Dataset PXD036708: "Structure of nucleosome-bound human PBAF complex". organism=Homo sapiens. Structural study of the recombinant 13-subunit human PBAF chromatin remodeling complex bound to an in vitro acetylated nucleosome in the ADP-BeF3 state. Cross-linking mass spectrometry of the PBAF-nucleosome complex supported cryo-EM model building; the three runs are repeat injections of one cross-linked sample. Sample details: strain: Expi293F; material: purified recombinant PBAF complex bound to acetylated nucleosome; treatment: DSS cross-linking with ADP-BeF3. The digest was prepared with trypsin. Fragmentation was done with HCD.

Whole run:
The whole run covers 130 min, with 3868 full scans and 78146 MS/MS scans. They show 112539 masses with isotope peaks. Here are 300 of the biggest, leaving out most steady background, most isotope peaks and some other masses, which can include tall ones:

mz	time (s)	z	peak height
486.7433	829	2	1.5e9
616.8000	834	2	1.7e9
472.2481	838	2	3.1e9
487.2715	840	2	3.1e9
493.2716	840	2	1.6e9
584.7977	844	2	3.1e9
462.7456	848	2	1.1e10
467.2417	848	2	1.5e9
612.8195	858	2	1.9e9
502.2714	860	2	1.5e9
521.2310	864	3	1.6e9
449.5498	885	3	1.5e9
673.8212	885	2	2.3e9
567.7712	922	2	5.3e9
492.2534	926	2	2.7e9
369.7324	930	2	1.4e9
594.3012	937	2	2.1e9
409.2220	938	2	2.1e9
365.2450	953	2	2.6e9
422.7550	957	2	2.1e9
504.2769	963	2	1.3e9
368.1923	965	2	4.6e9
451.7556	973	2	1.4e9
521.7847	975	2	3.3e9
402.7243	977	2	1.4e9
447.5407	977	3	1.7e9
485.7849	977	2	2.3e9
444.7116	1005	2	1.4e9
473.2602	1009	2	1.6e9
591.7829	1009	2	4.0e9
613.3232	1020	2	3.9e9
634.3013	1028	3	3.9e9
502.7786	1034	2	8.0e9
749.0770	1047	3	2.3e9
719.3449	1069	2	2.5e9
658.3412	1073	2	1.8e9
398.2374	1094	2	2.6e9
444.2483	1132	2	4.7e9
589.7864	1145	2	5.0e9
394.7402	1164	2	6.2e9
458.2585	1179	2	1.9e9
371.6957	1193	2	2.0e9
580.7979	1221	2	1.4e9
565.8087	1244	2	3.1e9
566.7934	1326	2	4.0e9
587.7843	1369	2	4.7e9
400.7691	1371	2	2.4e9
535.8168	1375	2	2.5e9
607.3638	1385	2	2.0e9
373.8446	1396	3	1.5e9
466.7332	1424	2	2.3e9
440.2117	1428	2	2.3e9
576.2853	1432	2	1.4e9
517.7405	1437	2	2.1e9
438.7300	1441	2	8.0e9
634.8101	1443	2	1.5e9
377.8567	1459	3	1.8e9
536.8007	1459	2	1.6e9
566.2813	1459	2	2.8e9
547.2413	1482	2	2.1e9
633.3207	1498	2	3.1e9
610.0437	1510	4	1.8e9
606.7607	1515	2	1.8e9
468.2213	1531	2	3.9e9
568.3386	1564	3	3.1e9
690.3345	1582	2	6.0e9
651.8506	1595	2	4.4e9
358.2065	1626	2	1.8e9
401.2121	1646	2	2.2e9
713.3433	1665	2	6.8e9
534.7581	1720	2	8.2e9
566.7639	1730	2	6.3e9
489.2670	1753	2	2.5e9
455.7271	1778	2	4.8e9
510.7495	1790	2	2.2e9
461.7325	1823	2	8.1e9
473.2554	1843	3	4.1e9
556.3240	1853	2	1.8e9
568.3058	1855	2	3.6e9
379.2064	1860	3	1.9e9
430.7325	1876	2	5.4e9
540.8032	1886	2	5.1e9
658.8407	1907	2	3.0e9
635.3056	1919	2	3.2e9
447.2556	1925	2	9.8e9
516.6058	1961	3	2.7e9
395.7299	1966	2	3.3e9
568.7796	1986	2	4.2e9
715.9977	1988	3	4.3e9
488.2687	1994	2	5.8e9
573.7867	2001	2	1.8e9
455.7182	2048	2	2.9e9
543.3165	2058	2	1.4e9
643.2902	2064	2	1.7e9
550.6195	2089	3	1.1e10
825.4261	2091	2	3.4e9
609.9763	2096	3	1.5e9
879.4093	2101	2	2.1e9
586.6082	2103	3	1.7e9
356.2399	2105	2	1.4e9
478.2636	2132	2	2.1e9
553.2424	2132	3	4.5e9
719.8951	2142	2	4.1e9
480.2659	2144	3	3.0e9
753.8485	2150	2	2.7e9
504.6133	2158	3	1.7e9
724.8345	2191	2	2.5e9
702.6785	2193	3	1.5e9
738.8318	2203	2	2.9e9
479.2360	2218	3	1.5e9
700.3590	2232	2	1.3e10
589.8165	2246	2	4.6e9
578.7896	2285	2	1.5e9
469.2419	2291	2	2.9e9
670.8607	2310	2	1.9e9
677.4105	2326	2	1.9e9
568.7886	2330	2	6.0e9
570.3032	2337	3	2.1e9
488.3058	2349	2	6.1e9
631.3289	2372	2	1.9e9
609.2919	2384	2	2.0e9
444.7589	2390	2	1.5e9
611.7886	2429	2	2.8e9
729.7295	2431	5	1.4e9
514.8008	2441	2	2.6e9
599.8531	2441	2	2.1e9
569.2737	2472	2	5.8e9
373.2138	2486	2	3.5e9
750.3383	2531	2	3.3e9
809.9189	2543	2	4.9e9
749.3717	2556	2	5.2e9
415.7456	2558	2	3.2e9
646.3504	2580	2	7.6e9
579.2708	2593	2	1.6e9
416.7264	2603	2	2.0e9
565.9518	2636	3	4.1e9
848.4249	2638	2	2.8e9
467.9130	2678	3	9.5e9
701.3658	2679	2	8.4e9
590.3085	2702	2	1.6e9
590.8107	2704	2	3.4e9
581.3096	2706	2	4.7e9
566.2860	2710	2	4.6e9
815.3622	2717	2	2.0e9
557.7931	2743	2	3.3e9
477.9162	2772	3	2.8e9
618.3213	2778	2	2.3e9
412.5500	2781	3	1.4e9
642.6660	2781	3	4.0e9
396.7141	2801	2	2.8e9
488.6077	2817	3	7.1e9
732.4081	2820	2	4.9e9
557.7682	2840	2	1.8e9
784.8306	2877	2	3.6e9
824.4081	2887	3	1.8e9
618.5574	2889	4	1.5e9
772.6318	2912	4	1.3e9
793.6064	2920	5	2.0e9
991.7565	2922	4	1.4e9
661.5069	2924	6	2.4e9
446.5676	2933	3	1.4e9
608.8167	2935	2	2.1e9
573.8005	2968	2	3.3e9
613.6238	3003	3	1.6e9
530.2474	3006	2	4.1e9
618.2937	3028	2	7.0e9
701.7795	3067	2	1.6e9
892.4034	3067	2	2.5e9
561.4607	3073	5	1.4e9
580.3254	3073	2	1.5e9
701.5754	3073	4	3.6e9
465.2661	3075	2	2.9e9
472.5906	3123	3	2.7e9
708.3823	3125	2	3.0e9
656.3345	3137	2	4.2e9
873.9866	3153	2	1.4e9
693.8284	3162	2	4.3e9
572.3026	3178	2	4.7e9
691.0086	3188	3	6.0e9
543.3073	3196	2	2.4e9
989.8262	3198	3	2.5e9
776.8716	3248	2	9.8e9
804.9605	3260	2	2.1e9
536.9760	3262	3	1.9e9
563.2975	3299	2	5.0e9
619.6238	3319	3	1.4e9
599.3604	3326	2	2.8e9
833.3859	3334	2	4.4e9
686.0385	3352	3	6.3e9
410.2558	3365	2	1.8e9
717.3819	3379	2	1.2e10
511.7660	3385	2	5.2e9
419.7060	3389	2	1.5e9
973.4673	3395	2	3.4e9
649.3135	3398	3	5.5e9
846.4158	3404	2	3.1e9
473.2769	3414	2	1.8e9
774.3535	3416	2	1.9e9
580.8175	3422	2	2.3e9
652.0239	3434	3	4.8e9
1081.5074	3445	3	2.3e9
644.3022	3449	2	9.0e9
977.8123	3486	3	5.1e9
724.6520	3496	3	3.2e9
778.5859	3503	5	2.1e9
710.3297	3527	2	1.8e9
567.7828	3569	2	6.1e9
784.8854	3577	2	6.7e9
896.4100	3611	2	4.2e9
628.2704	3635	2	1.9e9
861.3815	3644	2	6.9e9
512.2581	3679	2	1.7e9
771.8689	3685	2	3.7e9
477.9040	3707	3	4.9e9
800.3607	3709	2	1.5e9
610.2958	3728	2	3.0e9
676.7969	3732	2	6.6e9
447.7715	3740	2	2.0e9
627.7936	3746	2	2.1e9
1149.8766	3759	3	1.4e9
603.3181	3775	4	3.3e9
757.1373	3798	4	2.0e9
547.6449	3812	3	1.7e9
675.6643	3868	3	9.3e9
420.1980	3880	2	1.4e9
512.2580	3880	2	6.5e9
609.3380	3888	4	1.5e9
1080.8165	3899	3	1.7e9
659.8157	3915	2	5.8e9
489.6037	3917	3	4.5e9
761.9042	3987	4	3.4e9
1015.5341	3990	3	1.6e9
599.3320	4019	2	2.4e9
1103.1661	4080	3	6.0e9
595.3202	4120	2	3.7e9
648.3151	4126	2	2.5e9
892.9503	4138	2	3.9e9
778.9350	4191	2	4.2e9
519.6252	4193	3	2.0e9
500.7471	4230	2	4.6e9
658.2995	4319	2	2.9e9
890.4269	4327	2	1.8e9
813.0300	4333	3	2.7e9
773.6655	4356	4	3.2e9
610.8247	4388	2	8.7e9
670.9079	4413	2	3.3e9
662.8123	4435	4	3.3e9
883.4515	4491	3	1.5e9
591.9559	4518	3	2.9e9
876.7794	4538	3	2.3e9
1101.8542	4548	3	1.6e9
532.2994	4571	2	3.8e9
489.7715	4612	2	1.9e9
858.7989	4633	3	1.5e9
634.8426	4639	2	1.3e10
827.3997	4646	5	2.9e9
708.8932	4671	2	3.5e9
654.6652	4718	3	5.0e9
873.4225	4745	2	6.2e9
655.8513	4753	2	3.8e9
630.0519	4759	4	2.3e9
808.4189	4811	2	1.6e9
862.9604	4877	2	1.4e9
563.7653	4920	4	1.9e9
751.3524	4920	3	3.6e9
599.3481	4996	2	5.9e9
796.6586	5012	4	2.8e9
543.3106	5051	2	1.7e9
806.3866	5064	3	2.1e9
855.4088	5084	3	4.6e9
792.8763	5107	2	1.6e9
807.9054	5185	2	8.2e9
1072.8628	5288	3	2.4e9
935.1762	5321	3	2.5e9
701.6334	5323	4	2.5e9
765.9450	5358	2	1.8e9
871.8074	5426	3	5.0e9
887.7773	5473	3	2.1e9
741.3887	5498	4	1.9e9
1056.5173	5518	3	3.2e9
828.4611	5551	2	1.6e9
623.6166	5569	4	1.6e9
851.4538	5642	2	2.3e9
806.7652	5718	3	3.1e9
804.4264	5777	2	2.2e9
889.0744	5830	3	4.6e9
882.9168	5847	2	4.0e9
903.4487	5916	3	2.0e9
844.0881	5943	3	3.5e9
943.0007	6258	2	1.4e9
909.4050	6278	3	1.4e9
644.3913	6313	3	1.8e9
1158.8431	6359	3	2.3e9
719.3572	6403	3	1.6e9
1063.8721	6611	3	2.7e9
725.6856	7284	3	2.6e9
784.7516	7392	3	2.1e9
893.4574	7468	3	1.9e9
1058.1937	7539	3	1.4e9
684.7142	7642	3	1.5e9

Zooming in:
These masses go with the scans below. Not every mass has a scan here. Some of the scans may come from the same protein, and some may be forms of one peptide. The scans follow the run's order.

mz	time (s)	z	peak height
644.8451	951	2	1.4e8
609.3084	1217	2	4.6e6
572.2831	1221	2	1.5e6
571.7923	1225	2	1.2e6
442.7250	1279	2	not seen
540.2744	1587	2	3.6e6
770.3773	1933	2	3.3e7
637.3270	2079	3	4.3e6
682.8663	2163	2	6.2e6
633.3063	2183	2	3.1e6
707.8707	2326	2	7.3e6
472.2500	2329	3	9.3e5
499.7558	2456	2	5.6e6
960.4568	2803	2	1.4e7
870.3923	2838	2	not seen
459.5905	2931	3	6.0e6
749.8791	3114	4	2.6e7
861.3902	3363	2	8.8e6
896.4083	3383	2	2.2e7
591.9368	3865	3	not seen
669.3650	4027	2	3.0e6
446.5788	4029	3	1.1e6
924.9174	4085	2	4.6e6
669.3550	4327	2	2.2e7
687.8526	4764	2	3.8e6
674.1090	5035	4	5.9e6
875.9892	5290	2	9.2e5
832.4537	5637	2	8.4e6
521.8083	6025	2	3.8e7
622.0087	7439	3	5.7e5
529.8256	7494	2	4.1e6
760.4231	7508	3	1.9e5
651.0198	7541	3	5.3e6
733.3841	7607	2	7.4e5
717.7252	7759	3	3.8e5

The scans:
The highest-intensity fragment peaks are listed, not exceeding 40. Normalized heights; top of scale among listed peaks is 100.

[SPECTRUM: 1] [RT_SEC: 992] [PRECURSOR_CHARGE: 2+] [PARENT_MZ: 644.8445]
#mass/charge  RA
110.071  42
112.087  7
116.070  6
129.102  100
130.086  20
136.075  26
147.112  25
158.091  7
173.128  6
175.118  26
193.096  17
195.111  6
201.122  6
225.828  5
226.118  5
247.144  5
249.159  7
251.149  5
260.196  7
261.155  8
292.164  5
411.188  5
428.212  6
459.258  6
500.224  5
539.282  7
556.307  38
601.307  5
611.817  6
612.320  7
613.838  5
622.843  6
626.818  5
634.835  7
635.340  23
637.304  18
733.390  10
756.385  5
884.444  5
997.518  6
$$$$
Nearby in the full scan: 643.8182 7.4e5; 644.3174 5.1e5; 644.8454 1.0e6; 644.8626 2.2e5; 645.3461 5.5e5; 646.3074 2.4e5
Peak identities: 147.11 y1, 261.16 y2, 459.26 y4, 556.31 y5, 756.39 y7, 884.44 y8, 997.52 y9, 292.16 b2, 733.39 b6, 129.10 y1-H2O, 130.09 y1-NH3, 539.28 y5-NH3, 136.08 immonium Y
What it could be:
  KYIQAEPPTNK 99%

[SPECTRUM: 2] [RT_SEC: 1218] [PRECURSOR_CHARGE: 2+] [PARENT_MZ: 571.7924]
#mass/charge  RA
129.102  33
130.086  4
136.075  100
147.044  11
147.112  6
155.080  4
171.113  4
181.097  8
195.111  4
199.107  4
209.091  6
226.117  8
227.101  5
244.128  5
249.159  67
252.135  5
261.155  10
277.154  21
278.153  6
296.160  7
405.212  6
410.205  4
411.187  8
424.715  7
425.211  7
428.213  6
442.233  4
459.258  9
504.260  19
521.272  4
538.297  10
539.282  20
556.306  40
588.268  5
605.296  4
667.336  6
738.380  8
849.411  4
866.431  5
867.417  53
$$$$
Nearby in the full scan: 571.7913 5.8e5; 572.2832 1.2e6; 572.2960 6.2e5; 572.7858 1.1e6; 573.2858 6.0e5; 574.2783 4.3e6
Against scan 1, the neutral mass is about 146.10 Da lighter. Recurring here: scan 1's y1, y2, y4 and y5.
Peak identities: 147.11 y1, 261.16 y2, 459.26 y4, 556.31 y5, 667.34 y6, 738.38 y7, 866.43 y8, 277.15 b2, 405.21 b3, 129.10 y1-H2O, 130.09 y1-NH3, 244.13 y2-NH3, 442.23 y4-NH3, 538.30 y5-H2O, 539.28 y5-NH3, 849.41 y8-NH3, 424.72 y8-H2O(2+), 425.21 y8-NH3(2+), 249.16 a2, 171.11 int PT-CO, 181.10 int E(-h2o)P-CO, 195.11 int PP, 199.11 int PT, 209.09 int E(-h2o)P, 296.16 int PPT, 410.21 int PPTN, 136.08 immonium Y
What it could be:
  YIQAE(-h2o)PPTNK 90%

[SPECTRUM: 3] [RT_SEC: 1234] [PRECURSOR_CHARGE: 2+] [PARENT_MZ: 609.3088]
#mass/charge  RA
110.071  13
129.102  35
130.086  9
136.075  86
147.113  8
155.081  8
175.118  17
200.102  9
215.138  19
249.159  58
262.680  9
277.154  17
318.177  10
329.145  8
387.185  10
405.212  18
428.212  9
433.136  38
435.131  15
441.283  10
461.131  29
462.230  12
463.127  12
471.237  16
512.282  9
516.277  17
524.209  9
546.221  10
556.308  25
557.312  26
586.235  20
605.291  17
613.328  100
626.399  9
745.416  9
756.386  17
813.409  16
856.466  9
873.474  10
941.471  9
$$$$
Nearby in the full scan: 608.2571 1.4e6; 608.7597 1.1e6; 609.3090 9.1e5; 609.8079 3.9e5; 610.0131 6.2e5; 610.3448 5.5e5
Peak identities: nothing assigned
What it could be: unassigned

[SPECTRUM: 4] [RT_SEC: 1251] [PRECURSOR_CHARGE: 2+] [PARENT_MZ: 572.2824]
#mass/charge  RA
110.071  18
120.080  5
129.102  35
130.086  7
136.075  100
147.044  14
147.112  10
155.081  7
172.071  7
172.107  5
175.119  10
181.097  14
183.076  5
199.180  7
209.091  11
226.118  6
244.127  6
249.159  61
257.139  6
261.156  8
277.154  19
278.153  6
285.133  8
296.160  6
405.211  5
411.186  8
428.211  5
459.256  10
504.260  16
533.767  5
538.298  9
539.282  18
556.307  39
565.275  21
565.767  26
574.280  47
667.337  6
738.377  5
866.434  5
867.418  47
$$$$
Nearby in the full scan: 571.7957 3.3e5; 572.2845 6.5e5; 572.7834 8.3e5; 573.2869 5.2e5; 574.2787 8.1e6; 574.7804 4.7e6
Against scan 2, the neutral mass is about 0.98 Da heavier. Recurring here: that scan's b2, y1, y2, y4 and y5. Moved by the same mass: scan 2's y8 to 867.42.
Peak identities: 147.11 y1, 261.16 y2, 459.26 y4, 556.31 y5, 867.42 y8, 277.15 b2, 129.10 y1-H2O, 130.09 y1-NH3, 244.13 y2-NH3, 538.30 y5-H2O, 539.28 y5-NH3, 667.34 y6-H2O, 738.38 y7-H2O, 249.16 a2, 155.08 int Q(-nh3)A-CO, 183.08 int Q(-nh3)A, 296.16 int IQ(-nh3)A, 136.08 immonium Y
What it could be:
  YIQ(-nh3)AEPPTNK 70%

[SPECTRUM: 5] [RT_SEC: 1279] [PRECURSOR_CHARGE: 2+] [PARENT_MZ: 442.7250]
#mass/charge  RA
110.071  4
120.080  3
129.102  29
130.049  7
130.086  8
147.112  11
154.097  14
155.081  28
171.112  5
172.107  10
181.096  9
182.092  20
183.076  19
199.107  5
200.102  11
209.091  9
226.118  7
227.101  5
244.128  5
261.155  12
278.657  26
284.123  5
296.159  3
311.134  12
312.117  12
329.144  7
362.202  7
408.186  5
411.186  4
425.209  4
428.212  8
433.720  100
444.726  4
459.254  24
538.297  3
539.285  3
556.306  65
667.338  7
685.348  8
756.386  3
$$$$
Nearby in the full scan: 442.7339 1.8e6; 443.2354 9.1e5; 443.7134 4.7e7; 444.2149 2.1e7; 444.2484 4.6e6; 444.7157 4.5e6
Compared with scan 1, the neutral mass is about 404.24 Da lighter. Recurring here: scan 1's y1, y2, y4, y5 and y7. Shifted by that mass: scan 1's b6 to 329.14 (b3 here).
Peak identities: 147.11 y1, 261.16 y2, 362.20 y3, 459.25 y4, 556.31 y5, 278.66 y5(2+), 685.35 y6, 756.39 y7, 200.10 b2, 329.14 b3, 129.10 y1-H2O, 130.09 y1-NH3, 244.13 y2-NH3, 538.30 y5-H2O, 539.29 y5-NH3, 667.34 y6-H2O, 182.09 b2-H2O, 183.08 b2-NH3, 311.13 b3-H2O, 312.12 b3-NH3, 408.19 b4-H2O, 172.11 a2, 433.72 parent-H2O(2+), 171.11 int PT-CO, 181.10 int PT-H2O, 199.11 int PT, 209.09 int EP-H2O, 227.10 int EP, 296.16 int PPT
What it could be:
  QAEPPTNK 99%

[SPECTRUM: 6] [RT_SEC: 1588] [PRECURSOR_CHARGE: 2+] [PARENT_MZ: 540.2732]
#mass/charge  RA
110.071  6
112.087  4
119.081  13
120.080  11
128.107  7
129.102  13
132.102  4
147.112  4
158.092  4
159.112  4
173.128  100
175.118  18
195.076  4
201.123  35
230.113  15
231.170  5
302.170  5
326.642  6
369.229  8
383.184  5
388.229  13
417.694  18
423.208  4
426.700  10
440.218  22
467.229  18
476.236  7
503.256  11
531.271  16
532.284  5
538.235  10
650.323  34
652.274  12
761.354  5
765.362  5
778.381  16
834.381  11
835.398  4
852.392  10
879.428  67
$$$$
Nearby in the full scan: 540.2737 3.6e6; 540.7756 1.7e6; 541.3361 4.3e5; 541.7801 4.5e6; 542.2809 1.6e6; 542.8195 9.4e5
Peak identities: 175.12 y1, 388.23 y3, 503.26 y4, 650.32 y5, 778.38 y6, 879.43 y7, 440.22 y7(2+), 201.12 b2, 302.17 b3, 158.09 y1-NH3, 761.35 y6-NH3, 173.13 a2, 531.27 parent-H2O(2+), 230.11 int TQ, 112.09 immonium R-NH3, 120.08 immonium F
What it could be:
  TVTQFDNVR 99%

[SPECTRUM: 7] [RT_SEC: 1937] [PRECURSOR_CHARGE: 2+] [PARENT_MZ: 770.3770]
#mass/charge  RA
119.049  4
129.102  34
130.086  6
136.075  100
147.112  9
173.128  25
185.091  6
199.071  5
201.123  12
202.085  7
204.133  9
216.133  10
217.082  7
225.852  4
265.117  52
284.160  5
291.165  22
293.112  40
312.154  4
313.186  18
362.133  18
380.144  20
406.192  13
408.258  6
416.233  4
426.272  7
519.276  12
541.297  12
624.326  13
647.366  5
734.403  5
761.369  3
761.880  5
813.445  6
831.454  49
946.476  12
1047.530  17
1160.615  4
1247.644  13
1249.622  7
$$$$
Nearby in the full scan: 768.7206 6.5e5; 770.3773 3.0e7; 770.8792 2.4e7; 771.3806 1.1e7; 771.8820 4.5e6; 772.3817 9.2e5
Peak identities: 147.11 y1, 204.13 y2, 291.17 y3, 406.19 y4, 519.28 y5, 647.37 y6, 734.40 y7, 831.45 y8, 416.23 y8(2+), 946.48 y9, 1047.53 y10, 1160.62 y11, 1247.64 y12, 624.33 y12(2+), 293.11 b2, 380.14 b3, 129.10 y1-H2O, 130.09 y1-NH3, 813.45 y8-H2O, 362.13 b3-H2O, 265.12 a2, 761.37 parent-H2O(2+), 173.13 int SL-CO, 185.09 int PS, 199.07 int ES-H2O, 201.12 int SL, 216.13 int SK, 217.08 int ES, 313.19 int PSK, 426.27 int PSKL, 541.30 int PSKLD, 136.08 immonium Y
What it could be:
  YESLTDPSKLDSGK 99%

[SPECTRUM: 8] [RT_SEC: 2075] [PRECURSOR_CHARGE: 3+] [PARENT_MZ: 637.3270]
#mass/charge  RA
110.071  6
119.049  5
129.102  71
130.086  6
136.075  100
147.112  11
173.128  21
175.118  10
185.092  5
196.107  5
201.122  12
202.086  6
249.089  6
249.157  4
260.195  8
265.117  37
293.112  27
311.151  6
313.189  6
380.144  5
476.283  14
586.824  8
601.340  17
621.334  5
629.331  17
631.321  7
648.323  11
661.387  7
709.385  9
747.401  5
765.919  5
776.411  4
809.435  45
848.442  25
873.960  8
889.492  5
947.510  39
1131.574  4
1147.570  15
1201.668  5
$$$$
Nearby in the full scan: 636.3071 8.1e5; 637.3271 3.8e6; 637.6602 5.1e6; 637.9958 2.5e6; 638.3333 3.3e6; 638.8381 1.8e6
Relative to scan 7, the neutral mass is about 370.22 Da heavier. The peaks in common include scan 7's b2, b3 and y1. Moved by the same mass, divided by the ion's charge: that scan's y3 to 661.39 (y6 here), y4 to 776.41 (y7 here), y5 to 889.49 (y8 here), y8 to 1201.67 (y11 here), y8(2+) to 601.34 (y11(2+) here).
Peak identities: 147.11 y1, 260.20 y2, 661.39 y6, 776.41 y7, 889.49 y8, 1201.67 y11, 601.34 y11(2+), 765.92 y14(2+), 809.44 y15(2+), 873.96 y16(2+), 293.11 b2, 380.14 b3, 129.10 y1-H2O, 130.09 y1-NH3, 265.12 a2, 631.32 parent-H2O(3+), 173.13 int SL-CO, 185.09 int PS, 201.12 int SL, 136.08 immonium Y
What it could be:
  YESLTDPSKLDSGKELK 99%

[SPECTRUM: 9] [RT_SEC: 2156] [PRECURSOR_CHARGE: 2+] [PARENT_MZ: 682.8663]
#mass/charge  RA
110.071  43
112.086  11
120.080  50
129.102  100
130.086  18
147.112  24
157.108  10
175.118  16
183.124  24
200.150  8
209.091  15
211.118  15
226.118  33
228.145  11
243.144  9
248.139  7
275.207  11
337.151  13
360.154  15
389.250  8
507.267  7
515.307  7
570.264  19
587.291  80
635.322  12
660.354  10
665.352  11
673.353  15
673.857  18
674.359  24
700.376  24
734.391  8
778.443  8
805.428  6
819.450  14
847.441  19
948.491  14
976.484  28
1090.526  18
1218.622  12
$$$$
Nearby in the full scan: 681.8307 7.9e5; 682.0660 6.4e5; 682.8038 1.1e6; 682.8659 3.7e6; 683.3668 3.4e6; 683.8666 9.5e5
Peak identities: 147.11 y1, 275.21 y2, 389.25 y3, 778.44 y6, 228.15 b2, 587.29 b5, 700.38 b6, 847.44 b7, 976.48 b8, 1090.53 b9, 1218.62 b10, 129.10 y1-H2O, 130.09 y1-NH3, 211.12 b2-NH3, 570.26 b5-NH3, 200.15 a2, 819.45 a7, 948.49 a8, 673.86 parent-H2O(2+), 674.36 parent-NH3(2+), 243.14 int NK, 360.15 int PFD, 112.09 immonium R-NH3, 120.08 immonium F
What it could be:
  RAPFDLFENKK 99%

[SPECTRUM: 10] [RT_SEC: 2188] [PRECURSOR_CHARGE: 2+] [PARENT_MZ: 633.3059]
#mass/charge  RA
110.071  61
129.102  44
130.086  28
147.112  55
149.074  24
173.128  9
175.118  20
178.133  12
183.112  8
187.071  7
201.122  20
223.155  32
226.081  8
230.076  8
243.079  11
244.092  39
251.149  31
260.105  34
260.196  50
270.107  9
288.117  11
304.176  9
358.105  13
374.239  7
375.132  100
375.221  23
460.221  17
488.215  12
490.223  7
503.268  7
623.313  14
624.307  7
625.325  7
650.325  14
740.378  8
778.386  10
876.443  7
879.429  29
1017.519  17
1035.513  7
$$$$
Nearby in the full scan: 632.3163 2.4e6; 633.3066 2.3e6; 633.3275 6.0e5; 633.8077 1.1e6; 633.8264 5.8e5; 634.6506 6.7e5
Relative to scan 6, this peptide measures about 186.07 Da heavier. The peaks in common include scan 6's y1, y5, y6 and y7.
Peak identities: 175.12 y1, 650.33 y5, 778.39 y6, 879.43 y7, 187.07 b2, 288.12 b3, 270.11 b3-H2O, 624.31 parent-H2O(2+)
What it could be:
  ADTVTQFDNVR 90%

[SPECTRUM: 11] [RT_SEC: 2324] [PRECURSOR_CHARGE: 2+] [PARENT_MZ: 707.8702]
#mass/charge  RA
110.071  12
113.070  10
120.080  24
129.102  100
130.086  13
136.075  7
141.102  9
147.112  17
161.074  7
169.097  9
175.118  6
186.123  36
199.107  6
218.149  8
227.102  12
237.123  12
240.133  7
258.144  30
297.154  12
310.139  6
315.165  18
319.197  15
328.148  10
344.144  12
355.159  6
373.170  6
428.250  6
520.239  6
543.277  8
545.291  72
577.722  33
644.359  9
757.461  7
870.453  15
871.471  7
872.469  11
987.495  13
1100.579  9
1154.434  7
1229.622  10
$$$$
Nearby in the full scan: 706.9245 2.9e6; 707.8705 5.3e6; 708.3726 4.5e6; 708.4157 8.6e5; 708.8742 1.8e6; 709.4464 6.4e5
Peak identities: 147.11 y1, 218.15 y2, 319.20 y3, 545.29 y5, 644.36 y6, 872.47 y8, 987.50 y9, 1100.58 y10, 1229.62 y11, 186.12 b2, 315.17 b3, 428.25 b4, 543.28 b5, 870.45 b8, 129.10 y1-H2O, 130.09 y1-NH3, 169.10 b2-NH3, 297.15 b3-H2O, 199.11 int PE-CO, 227.10 int PE, 240.13 int KE-H2O, 258.14 int KE, 310.14 int PET-H2O, 328.15 int PET, 344.14 int LDD
What it could be:
  GKELDDLVPETAK 99%

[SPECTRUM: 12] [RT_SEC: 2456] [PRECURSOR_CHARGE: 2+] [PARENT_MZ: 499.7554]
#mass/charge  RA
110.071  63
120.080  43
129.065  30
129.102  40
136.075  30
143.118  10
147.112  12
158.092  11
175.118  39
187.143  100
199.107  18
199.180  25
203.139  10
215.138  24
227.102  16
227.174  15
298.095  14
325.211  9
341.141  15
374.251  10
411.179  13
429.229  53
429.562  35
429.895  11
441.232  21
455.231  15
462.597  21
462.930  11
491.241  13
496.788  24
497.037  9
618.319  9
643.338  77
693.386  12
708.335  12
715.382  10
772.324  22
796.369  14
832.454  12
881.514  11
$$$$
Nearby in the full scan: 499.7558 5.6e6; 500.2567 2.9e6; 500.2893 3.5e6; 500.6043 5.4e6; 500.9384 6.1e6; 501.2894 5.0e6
Peak identities: 203.14 y2, 129.07 b2, 796.37 b8, 455.23 b9(2+), 158.09 a3, 491.24 parent-NH3(2+), 110.07 immonium H
What it could be:
  AGGSLC(cam)HILA 35%

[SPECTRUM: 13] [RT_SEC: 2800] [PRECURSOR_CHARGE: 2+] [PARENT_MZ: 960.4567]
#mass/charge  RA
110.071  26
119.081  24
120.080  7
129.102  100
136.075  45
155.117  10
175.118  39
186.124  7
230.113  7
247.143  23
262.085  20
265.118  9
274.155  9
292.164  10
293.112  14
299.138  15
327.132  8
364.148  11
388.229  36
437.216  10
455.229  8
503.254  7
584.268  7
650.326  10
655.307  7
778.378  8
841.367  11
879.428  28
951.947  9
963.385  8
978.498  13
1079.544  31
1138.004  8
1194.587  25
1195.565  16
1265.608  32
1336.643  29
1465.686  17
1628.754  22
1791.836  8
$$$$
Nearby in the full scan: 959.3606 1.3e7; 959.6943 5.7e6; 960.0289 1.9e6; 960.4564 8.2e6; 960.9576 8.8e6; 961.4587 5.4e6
Compared with scan 10, this peptide measures about 654.30 Da heavier. Recurring here: scan 10's y1, y5, y6 and y7. Moved by the same mass: that scan's b2 to 841.37 (b7 here).
Peak identities: 175.12 y1, 388.23 y3, 503.25 y4, 650.33 y5, 778.38 y6, 879.43 y7, 978.50 y8, 1079.54 y9, 1265.61 y11, 1336.64 y12, 1465.69 y13, 1628.75 y14, 292.16 b2, 455.23 b3, 584.27 b4, 655.31 b5, 841.37 b7, 274.16 b2-H2O, 437.22 b3-H2O, 951.95 parent-NH3(2+), 230.11 int TQ, 265.12 int YE-CO, 293.11 int YE, 299.14 int YY-CO, 327.13 int YY, 364.15 int YEA, 120.08 immonium F, 136.08 immonium Y
What it could be:
  KYYEAADTVTQFDNVR 99%

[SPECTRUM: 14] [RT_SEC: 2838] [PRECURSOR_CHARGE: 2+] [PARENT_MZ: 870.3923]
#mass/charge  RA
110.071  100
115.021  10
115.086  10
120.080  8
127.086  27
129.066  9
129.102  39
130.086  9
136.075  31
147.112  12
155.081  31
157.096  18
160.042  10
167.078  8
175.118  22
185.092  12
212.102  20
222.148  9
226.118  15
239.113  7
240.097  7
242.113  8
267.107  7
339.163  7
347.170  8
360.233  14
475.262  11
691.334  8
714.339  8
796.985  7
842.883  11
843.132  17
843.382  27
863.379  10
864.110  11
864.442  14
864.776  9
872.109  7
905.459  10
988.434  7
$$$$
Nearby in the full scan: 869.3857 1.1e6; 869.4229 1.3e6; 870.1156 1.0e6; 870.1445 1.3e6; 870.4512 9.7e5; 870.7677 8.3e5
Peak identities: nothing assigned
What it could be: unassigned

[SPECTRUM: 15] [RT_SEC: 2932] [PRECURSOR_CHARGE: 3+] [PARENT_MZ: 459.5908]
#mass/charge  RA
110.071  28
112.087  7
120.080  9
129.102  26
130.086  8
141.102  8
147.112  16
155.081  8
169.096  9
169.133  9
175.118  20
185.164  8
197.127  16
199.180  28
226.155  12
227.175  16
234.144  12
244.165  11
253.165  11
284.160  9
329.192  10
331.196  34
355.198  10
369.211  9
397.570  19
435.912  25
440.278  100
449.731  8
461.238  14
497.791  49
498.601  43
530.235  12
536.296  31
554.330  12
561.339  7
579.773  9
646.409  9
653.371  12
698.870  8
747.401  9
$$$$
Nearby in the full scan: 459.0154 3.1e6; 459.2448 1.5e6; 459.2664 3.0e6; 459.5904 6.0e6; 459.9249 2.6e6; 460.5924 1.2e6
Peak identities: 175.12 y1, 329.19 y3, 440.28 y8(2+), 497.79 y9(2+), 554.33 y10(2+), 653.37 y12(2+), 435.91 y12(3+), 112.09 immonium R-NH3
What it could be:
  AD(-h2o)TLDPALLRPGR 50%
  ADT(-h2o)LDPALLRPGR 40%
The peaks do not settle the modification site.

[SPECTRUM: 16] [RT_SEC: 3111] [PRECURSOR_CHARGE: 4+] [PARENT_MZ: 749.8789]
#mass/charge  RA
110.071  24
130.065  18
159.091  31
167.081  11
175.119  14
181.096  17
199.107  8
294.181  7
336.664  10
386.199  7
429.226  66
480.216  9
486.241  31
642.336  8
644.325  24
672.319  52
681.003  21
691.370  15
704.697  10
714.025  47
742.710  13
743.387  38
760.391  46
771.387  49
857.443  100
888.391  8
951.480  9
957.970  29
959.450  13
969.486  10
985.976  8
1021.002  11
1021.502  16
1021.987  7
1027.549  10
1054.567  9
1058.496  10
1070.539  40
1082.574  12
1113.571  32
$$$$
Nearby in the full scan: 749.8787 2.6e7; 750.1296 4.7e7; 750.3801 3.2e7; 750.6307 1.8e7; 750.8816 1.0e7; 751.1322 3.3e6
Peak identities: nothing assigned
What it could be: unknown

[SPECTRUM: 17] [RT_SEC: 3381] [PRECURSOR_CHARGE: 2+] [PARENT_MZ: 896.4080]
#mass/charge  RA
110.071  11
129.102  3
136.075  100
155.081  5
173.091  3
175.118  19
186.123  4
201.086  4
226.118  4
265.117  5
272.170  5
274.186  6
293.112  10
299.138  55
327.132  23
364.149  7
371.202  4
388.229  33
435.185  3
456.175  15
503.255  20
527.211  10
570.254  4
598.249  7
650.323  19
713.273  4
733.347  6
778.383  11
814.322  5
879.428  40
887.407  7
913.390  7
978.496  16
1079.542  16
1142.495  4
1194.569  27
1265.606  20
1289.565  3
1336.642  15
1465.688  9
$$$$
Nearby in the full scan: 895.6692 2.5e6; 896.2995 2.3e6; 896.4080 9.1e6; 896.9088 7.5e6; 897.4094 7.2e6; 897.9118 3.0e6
Compared with scan 13, this peptide measures about 128.10 Da lighter. Recurring here: scan 13's y5, y6, y7, y8, y9, y11, y12 and y13. Shifted by that mass: that scan's b3 to 327.13 (b2 here), b4 to 456.18 (b3 here), b5 to 527.21 (b4 here), b7 to 713.27 (b6 here).
Peak identities: 175.12 y1, 274.19 y2, 388.23 y3, 503.26 y4, 650.32 y5, 778.38 y6, 879.43 y7, 978.50 y8, 1079.54 y9, 1194.57 y10, 1265.61 y11, 1336.64 y12, 1465.69 y13, 733.35 y13(2+), 327.13 b2, 456.18 b3, 527.21 b4, 598.25 b5, 713.27 b6, 814.32 b7, 913.39 b8, 1142.50 b10, 1289.57 b11, 371.20 y3-NH3, 299.14 a2, 570.25 a5, 887.41 parent-H2O(2+), 173.09 int EA-CO, 201.09 int EA, 265.12 int YE-CO, 293.11 int YE, 364.15 int YEA, 435.19 int YEAA, 136.08 immonium Y
What it could be:
  YYEAADTVTQFDNVR 99%

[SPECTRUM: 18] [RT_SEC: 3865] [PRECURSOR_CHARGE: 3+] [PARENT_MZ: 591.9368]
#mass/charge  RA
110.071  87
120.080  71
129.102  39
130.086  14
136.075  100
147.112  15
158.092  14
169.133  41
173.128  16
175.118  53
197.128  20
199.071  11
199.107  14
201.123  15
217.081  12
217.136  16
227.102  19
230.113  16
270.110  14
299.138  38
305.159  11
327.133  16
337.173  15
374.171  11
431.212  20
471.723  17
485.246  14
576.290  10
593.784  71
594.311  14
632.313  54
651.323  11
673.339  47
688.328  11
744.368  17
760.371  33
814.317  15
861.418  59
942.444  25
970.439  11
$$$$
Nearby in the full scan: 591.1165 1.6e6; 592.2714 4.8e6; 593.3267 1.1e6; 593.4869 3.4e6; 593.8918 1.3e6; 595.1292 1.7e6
Against scan 17, this peptide measures about 18.01 Da lighter. Recurring here: that scan's b2, b7 and y1. Moved by the same mass: scan 17's y4 to 485.25, y5 to 632.31, y6 to 760.37, y7 to 861.42.
Peak identities: 175.12 y1, 485.25 y4, 632.31 y5, 760.37 y6, 861.42 y7, 431.21 y7(2+), 327.13 b2, 814.32 b7, 158.09 y1-NH3, 299.14 a2, 173.13 int TV-CO, 199.07 int DT-H2O, 201.12 int TV, 217.08 int DT, 230.11 int TQ, 120.08 immonium F, 136.08 immonium Y
What it could be:
  YYEAADTVTQFD(-h2o)NVR 85%

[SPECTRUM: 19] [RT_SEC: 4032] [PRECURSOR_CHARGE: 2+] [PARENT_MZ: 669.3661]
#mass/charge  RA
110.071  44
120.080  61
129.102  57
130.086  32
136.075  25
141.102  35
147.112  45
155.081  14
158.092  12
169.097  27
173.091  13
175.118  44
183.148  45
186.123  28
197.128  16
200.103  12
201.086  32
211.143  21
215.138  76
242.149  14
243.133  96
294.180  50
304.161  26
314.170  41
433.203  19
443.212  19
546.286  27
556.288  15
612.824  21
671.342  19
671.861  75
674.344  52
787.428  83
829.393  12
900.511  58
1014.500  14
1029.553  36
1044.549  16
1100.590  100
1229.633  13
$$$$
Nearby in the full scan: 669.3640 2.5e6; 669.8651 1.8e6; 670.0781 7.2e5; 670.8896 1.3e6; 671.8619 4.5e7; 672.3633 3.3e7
Peak identities: 147.11 y1, 294.18 y2, 829.39 y6, 1014.50 y7, 612.82 y9(2+), 211.14 b2, 1044.55 b8, 129.10 y1-H2O, 130.09 y1-NH3, 183.15 a2, 556.29 int PIK(cam)C(cam), 120.08 immonium F
What it could be:
  LPIK(cam)C(cam)FLDFK 90%

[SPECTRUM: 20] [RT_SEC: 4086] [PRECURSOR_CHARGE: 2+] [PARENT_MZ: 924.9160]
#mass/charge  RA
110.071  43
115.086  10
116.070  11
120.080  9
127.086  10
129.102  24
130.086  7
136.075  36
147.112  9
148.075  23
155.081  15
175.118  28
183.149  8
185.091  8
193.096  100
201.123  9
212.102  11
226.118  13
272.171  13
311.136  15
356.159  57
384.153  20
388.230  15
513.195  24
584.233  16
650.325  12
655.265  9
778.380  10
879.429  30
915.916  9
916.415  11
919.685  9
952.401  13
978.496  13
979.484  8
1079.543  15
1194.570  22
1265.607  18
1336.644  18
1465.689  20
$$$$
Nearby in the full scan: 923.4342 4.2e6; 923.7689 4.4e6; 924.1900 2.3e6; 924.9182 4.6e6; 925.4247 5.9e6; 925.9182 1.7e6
Relative to scan 17, the neutral mass is about 57.02 Da heavier. Recurring here: that scan's y6, y7, y8, y9, y10, y11, y12 and y13. Shifted by that mass: scan 17's b2 to 384.15, b3 to 513.20, b4 to 584.23, b5 to 655.27.
Peak identities: 175.12 y1, 388.23 y3, 650.33 y5, 778.38 y6, 879.43 y7, 978.50 y8, 1079.54 y9, 1194.57 y10, 1265.61 y11, 1336.64 y12, 1465.69 y13, 384.15 b2, 513.20 b3, 584.23 b4, 655.27 b5, 952.40 b8-H2O, 193.10 a1, 356.16 a2, 915.92 parent-H2O(2+), 916.42 parent-NH3(2+), 201.12 int TV, 120.08 immonium F, 136.08 immonium Y
What it could be:
  (cam)-YYEAADTVTQFDNVR 70%

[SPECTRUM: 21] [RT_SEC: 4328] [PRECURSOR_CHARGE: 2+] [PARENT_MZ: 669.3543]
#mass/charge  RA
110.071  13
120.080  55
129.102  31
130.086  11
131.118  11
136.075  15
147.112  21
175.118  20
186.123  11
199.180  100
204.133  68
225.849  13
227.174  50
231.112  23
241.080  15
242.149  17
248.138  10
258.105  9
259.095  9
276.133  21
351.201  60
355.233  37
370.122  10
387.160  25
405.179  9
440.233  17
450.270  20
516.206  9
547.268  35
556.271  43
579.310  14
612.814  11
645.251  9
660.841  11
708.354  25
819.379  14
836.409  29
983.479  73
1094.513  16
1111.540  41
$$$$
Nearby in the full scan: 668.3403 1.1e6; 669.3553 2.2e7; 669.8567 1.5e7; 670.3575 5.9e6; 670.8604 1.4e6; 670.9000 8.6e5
Peak identities: 147.11 y1, 204.13 y2, 351.20 y3, 450.27 y4, 579.31 y5, 708.35 y6, 836.41 y7, 983.48 y8, 1111.54 y9, 556.27 y9(2+), 612.81 y10(2+), 227.17 b2, 355.23 b3, 129.10 y1-H2O, 130.09 y1-NH3, 186.12 y2-H2O, 819.38 y7-NH3, 1094.51 y9-NH3, 547.27 y9-H2O(2+), 199.18 a2, 660.84 parent-NH3(2+), 242.15 int LQ, 248.14 int QF-CO, 258.11 int QE, 276.13 int QF, 405.18 int FQE, 120.08 immonium F
What it could be:
  LLQFQEEVFGK 99%

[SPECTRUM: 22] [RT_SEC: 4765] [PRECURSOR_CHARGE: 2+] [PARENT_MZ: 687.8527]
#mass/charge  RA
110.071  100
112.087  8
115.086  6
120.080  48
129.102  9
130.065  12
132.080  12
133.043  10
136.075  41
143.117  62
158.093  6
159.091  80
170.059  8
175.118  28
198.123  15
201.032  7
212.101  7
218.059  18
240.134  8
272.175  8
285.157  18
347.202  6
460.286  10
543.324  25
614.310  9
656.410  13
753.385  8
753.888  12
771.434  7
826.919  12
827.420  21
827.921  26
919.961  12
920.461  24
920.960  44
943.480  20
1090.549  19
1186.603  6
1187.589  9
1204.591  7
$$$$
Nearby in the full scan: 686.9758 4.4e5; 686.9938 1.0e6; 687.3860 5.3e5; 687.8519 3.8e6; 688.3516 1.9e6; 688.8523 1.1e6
Peak identities: nothing assigned
What it could be: no peptide assigned

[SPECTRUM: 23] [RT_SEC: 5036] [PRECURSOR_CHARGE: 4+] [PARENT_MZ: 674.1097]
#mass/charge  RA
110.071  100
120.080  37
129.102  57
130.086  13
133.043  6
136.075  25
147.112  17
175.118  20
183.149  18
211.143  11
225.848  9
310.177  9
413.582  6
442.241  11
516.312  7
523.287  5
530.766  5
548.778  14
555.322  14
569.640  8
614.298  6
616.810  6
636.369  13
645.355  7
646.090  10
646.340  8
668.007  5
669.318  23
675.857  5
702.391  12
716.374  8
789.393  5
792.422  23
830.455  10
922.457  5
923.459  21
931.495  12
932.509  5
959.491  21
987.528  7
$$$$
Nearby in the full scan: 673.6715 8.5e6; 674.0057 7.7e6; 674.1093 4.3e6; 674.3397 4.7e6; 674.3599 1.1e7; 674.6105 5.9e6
Peak identities: 147.11 y1, 310.18 y2, 523.29 y5, 636.37 y6, 716.37 y14(2+), 569.64 y16(3+), 211.14 b2, 987.53 b8, 129.10 y1-H2O, 130.09 y1-NH3, 959.49 y18-NH3(2+), 183.15 a2, 646.34 int PIKC(cam)F, 110.07 immonium H, 120.08 immonium F, 133.04 immonium C(cam), 136.08 immonium Y
What it could be:
  LPIKC(cam)FLDFKAGGSLC(cam)HILAAAYK 90%

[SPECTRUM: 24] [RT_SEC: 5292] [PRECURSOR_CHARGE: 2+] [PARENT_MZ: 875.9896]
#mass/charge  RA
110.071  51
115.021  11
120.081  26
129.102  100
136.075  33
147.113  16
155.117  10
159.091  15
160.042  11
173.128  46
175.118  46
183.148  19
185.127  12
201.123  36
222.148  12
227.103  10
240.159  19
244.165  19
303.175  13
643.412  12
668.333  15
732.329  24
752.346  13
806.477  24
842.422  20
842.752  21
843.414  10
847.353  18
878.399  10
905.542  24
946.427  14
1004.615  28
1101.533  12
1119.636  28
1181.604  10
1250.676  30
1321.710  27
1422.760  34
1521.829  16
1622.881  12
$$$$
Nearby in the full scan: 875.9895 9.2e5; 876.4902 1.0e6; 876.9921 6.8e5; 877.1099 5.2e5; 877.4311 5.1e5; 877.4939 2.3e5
Peak identities: nothing assigned
What it could be: unidentified

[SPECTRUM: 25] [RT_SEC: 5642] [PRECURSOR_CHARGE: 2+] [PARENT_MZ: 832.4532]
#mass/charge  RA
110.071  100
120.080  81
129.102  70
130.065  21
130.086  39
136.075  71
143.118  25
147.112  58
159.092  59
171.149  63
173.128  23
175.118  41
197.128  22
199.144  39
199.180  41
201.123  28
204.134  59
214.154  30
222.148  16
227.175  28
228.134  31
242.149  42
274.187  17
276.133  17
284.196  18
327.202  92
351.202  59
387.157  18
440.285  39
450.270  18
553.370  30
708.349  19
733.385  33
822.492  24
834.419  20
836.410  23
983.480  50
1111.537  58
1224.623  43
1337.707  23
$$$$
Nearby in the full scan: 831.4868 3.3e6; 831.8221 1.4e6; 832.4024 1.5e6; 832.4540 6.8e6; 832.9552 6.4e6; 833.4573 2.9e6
Relative to scan 21, this peptide measures about 326.20 Da heavier. Recurring here: scan 21's y1, y2, y3, y4, y6, y7, y8 and y9. Moved by the same mass: that scan's b2 to 553.37 (b5 here).
Peak identities: 147.11 y1, 204.13 y2, 351.20 y3, 450.27 y4, 708.35 y6, 836.41 y7, 983.48 y8, 1111.54 y9, 1224.62 y10, 1337.71 y11, 733.39 y12(2+), 199.14 b2, 327.20 b3, 440.29 b4, 553.37 b5, 129.10 y1-H2O, 130.09 y1-NH3, 171.15 a2, 199.18 int LL-CO, 214.15 int QL-CO, 227.18 int LL, 228.13 int VQ, 242.15 int QL, 276.13 int QF, 120.08 immonium F
What it could be:
  VVQLLQFQEEVFGK 99%

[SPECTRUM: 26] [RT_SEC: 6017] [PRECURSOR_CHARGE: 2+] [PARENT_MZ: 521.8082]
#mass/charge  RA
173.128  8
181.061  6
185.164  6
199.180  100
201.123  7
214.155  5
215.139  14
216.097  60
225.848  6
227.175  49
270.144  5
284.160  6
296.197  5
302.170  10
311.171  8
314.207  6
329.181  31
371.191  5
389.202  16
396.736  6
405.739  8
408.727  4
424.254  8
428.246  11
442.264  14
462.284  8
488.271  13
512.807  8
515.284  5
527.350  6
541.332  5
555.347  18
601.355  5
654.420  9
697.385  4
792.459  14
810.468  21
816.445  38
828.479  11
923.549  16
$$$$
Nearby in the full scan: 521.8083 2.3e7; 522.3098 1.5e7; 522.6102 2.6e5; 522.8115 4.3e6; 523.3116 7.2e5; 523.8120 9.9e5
Peak identities: 515.28 y5, 215.14 b2, 302.17 b3, 828.48 b8, 284.16 b3-H2O, 810.47 b8-H2O, 405.74 b8-H2O(2+), 512.81 parent-H2O(2+)
What it could be:
  LTSLIDGKVP 70%

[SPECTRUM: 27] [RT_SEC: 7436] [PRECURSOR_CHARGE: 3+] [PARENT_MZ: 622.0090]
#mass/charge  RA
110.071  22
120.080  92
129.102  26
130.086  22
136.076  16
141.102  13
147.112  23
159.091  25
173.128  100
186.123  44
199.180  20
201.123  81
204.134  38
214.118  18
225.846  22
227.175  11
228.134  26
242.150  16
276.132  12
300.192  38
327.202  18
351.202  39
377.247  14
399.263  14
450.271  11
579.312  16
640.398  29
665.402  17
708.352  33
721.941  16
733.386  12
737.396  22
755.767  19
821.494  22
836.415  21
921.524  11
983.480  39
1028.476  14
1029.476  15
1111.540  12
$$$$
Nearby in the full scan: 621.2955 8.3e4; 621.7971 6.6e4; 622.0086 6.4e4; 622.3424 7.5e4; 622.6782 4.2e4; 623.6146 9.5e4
Relative to scan 25, this peptide measures about 200.11 Da heavier. Shared peaks include scan 25's y2, y3, y4, y6, y7, y8, y9 and y12(2+). Moved by the same mass: that scan's b2 to 399.26 (b4 here), b4 to 640.40 (b6 here).
Peak identities: 147.11 y1, 204.13 y2, 351.20 y3, 450.27 y4, 579.31 y5, 708.35 y6, 836.42 y7, 983.48 y8, 1111.54 y9, 733.39 y12(2+), 201.12 b2, 300.19 b3, 399.26 b4, 640.40 b6, 129.10 y1-H2O, 130.09 y1-NH3, 186.12 y2-H2O, 173.13 a2, 199.18 int LL-CO, 227.18 int LL, 228.13 int VQ, 242.15 int QL, 276.13 int QF, 327.20 int VVQ, 120.08 immonium F
What it could be:
  SLVVQLLQFQEEVFGK 99%

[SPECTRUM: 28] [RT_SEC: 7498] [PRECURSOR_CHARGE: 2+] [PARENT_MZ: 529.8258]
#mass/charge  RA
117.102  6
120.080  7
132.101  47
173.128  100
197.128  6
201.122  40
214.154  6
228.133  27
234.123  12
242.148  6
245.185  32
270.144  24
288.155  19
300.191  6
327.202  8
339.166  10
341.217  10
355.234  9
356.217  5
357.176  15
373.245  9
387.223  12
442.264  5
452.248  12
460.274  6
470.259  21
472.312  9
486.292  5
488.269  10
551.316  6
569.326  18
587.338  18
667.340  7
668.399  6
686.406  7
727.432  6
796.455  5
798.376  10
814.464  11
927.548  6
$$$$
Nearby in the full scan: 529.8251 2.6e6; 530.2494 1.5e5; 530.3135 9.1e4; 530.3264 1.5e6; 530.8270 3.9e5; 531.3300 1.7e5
Peak identities: 132.10 y1, 245.19 y2, 373.25 y3, 472.31 y4, 201.12 b2, 288.16 b3, 488.27 b5, 587.34 b6, 686.41 b7, 814.46 b8, 927.55 b9, 355.23 y3-H2O, 356.22 y3-NH3, 270.14 b3-H2O, 357.18 b4-H2O, 470.26 b5-H2O, 569.33 b6-H2O, 668.40 b7-H2O, 796.46 b8-H2O, 173.13 a2, 460.27 a5, 214.15 int QL-CO, 228.13 int VQ, 242.15 int QL, 300.19 int SLV, 327.20 int VVQ, 341.22 int VQL, 387.22 int SSLV
What it could be:
  SLSSLVVQLL 99%

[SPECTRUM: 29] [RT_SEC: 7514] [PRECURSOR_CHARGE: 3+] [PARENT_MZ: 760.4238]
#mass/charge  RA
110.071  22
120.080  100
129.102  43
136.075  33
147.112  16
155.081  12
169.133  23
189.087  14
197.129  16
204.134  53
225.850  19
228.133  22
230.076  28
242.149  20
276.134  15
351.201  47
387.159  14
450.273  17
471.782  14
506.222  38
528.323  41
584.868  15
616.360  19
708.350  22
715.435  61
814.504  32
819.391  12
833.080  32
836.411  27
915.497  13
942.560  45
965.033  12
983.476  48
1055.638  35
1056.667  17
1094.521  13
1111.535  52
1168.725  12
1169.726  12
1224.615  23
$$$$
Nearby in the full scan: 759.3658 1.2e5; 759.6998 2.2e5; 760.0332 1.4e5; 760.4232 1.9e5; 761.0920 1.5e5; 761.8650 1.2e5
Relative to scan 27, this peptide measures about 415.24 Da heavier. The peaks in common include that scan's y1, y2, y3, y4, y6, y7, y8 and y9. Moved by the same mass: scan 27's b2 to 616.36 (b6 here), b3 to 715.44 (b7 here), b4 to 814.50 (b8 here), b6 to 1055.64 (b10 here).
Peak identities: 147.11 y1, 204.13 y2, 351.20 y3, 450.27 y4, 708.35 y6, 836.41 y7, 983.48 y8, 1111.54 y9, 1224.62 y10, 616.36 b6, 715.44 b7, 814.50 b8, 942.56 b9, 471.78 b9(2+), 1055.64 b10, 528.32 b10(2+), 1168.73 b11, 584.87 b11(2+), 915.50 b16(2+), 965.03 b17(2+), 129.10 y1-H2O, 819.39 y7-NH3, 1094.52 y9-NH3, 228.13 int VQ, 242.15 int QL, 276.13 int QF, 120.08 immonium F, 1169.73 b11 M+1
What it could be:
  KSLSSLVVQLLQFQEEVFGK 99%

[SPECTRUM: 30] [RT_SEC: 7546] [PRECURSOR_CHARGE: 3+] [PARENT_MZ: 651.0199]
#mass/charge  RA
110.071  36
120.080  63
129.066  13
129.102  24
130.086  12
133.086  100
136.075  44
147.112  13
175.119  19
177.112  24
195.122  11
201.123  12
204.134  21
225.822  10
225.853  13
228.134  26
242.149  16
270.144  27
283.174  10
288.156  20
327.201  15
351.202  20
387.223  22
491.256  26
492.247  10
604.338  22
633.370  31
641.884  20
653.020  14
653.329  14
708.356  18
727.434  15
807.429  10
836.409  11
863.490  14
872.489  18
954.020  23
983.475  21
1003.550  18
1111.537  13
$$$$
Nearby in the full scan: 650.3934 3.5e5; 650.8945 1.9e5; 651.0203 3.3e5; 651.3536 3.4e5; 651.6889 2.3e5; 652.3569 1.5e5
Compared with scan 27, this peptide measures about 87.03 Da heavier. The peaks in common include scan 27's y1, y2, y3, y6, y7, y8 and y9. Moved by the same mass: that scan's b2 to 288.16 (b3 here), b3 to 387.22 (b4 here), b6 to 727.43 (b7 here).
Peak identities: 147.11 y1, 204.13 y2, 351.20 y3, 708.36 y6, 836.41 y7, 983.48 y8, 492.25 y8(2+), 1111.54 y9, 288.16 b3, 387.22 b4, 727.43 b7, 129.10 y1-H2O, 130.09 y1-NH3, 270.14 b3-H2O, 327.20 int VVQ, 120.08 immonium F
What it could be:
  SSLVVQLLQFQEEVFGK 99%

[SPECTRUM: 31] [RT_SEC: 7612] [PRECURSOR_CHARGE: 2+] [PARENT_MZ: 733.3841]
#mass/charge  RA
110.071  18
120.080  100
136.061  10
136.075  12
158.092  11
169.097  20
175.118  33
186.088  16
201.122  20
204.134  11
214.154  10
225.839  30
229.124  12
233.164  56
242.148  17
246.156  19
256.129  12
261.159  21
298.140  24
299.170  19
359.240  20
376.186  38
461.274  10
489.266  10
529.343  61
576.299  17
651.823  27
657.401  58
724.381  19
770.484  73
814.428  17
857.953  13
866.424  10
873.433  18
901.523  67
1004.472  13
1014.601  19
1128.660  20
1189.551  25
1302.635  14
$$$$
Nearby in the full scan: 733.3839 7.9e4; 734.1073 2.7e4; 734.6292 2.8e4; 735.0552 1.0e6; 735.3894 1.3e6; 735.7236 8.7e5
Peak identities: nothing assigned
What it could be: unknown

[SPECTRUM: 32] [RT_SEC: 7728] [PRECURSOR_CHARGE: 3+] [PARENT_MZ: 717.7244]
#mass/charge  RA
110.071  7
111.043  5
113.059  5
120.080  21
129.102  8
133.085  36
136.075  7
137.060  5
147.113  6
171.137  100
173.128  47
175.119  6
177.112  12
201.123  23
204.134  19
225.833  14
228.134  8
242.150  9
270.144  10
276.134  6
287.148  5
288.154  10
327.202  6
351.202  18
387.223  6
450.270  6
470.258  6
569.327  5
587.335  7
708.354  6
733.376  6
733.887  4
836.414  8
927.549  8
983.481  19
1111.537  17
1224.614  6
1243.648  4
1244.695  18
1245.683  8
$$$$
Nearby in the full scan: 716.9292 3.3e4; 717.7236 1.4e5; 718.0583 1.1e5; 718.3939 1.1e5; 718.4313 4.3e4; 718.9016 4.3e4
Against scan 29, this peptide measures about 128.10 Da lighter. The peaks in common include that scan's y2, y3, y4, y6, y7, y8, y9 and y10. Shifted by that mass: that scan's b7 to 587.34 (b6 here), b10 to 927.55 (b9 here).
Peak identities: 147.11 y1, 204.13 y2, 351.20 y3, 450.27 y4, 708.35 y6, 836.41 y7, 983.48 y8, 1111.54 y9, 1224.61 y10, 201.12 b2, 288.15 b3, 587.34 b6, 927.55 b9, 129.10 y1-H2O, 270.14 b3-H2O, 470.26 b5-H2O, 569.33 b6-H2O, 173.13 a2, 228.13 int VQ, 242.15 int QL, 276.13 int QF, 327.20 int VVQ, 387.22 int SSLV, 120.08 immonium F
What it could be:
  SLSSLVVQLLQFQEEVFGK 99%

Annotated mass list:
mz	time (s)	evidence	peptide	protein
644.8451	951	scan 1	KYIQAEPPTNK	SMARCC2
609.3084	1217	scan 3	no label	-
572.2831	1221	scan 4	YIQ(-nh3)AEPPTNK (uncertain)	SMARCC2, if the peptide is right
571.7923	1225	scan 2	YIQAE(-h2o)PPTNK	SMARCC2
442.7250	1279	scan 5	QAEPPTNK	SMARCC2
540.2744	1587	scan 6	TVTQFDNVR	SMARCC2
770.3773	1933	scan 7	YESLTDPSKLDSGK	HSP90AB1 (or a close relative)
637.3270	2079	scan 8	YESLTDPSKLDSGKELK	HSP90AB1 (or a close relative)
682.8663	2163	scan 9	RAPFDLFENKK	HSP90AB1 (or a close relative)
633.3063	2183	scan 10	ADTVTQFDNVR	SMARCC2
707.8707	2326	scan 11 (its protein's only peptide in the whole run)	GKELDDLVPETAK	SMARCC2 (rests on one peptide)
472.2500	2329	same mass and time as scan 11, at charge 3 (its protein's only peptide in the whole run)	GKELDDLVPETAK	SMARCC2 (rests on one peptide)
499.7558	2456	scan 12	AGGSLC(cam)HILA (only a guess)	SMARCC2, if the peptide is right
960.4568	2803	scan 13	KYYEAADTVTQFDNVR	SMARCC2
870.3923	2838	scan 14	no label	-
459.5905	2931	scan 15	AD(-h2o)TLDPALLRPGR (site uncertain)	PSMC4
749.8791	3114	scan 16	no label	-
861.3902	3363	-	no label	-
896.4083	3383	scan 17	YYEAADTVTQFDNVR	SMARCC2
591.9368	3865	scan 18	YYEAADTVTQFD(-h2o)NVR	SMARCC2
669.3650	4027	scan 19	LPIK(cam)C(cam)FLDFK	SMARCC2
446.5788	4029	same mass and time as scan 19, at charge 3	LPIK(cam)C(cam)FLDFK	SMARCC2
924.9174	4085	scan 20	(cam)-YYEAADTVTQFDNVR (uncertain)	SMARCC2, if the peptide is right
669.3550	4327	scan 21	LLQFQEEVFGK	SMARCC2
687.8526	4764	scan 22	no label	-
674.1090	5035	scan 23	LPIKC(cam)FLDFKAGGSLC(cam)HILAAAYK	SMARCC2
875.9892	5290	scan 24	no label	-
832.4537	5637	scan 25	VVQLLQFQEEVFGK	SMARCC2
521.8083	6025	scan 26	LTSLIDGKVP (uncertain)	CENPE, if the peptide is right
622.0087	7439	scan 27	SLVVQLLQFQEEVFGK	SMARCC2
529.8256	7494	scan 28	SLSSLVVQLL	SMARCC2
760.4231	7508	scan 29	KSLSSLVVQLLQFQEEVFGK	SMARCC2
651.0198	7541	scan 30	SSLVVQLLQFQEEVFGK	SMARCC2
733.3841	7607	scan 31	no label	-
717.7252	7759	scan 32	SLSSLVVQLLQFQEEVFGK	SMARCC2

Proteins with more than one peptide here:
- Scans 1, 2, 5, 6, 10, 13, 17, 18, 19, 21, 23, 25, 27, 28, 29, 30 and 32: 16 peptides of SWI/SNF complex subunit SMARCC2 (SMARCC2, Q8TAQ2). These scans cover residues 13-28, 37-66 and 76-99 of its 1214 residues. Scans 4, 12 and 20 may belong here too.
- Scans 7, 8 and 9: 3 peptides of Heat shock protein HSP 90-beta (HSP90AB1, P08238). These scans cover residues 56-72 and 338-348 of its 724 residues. Each could also come from a close relative.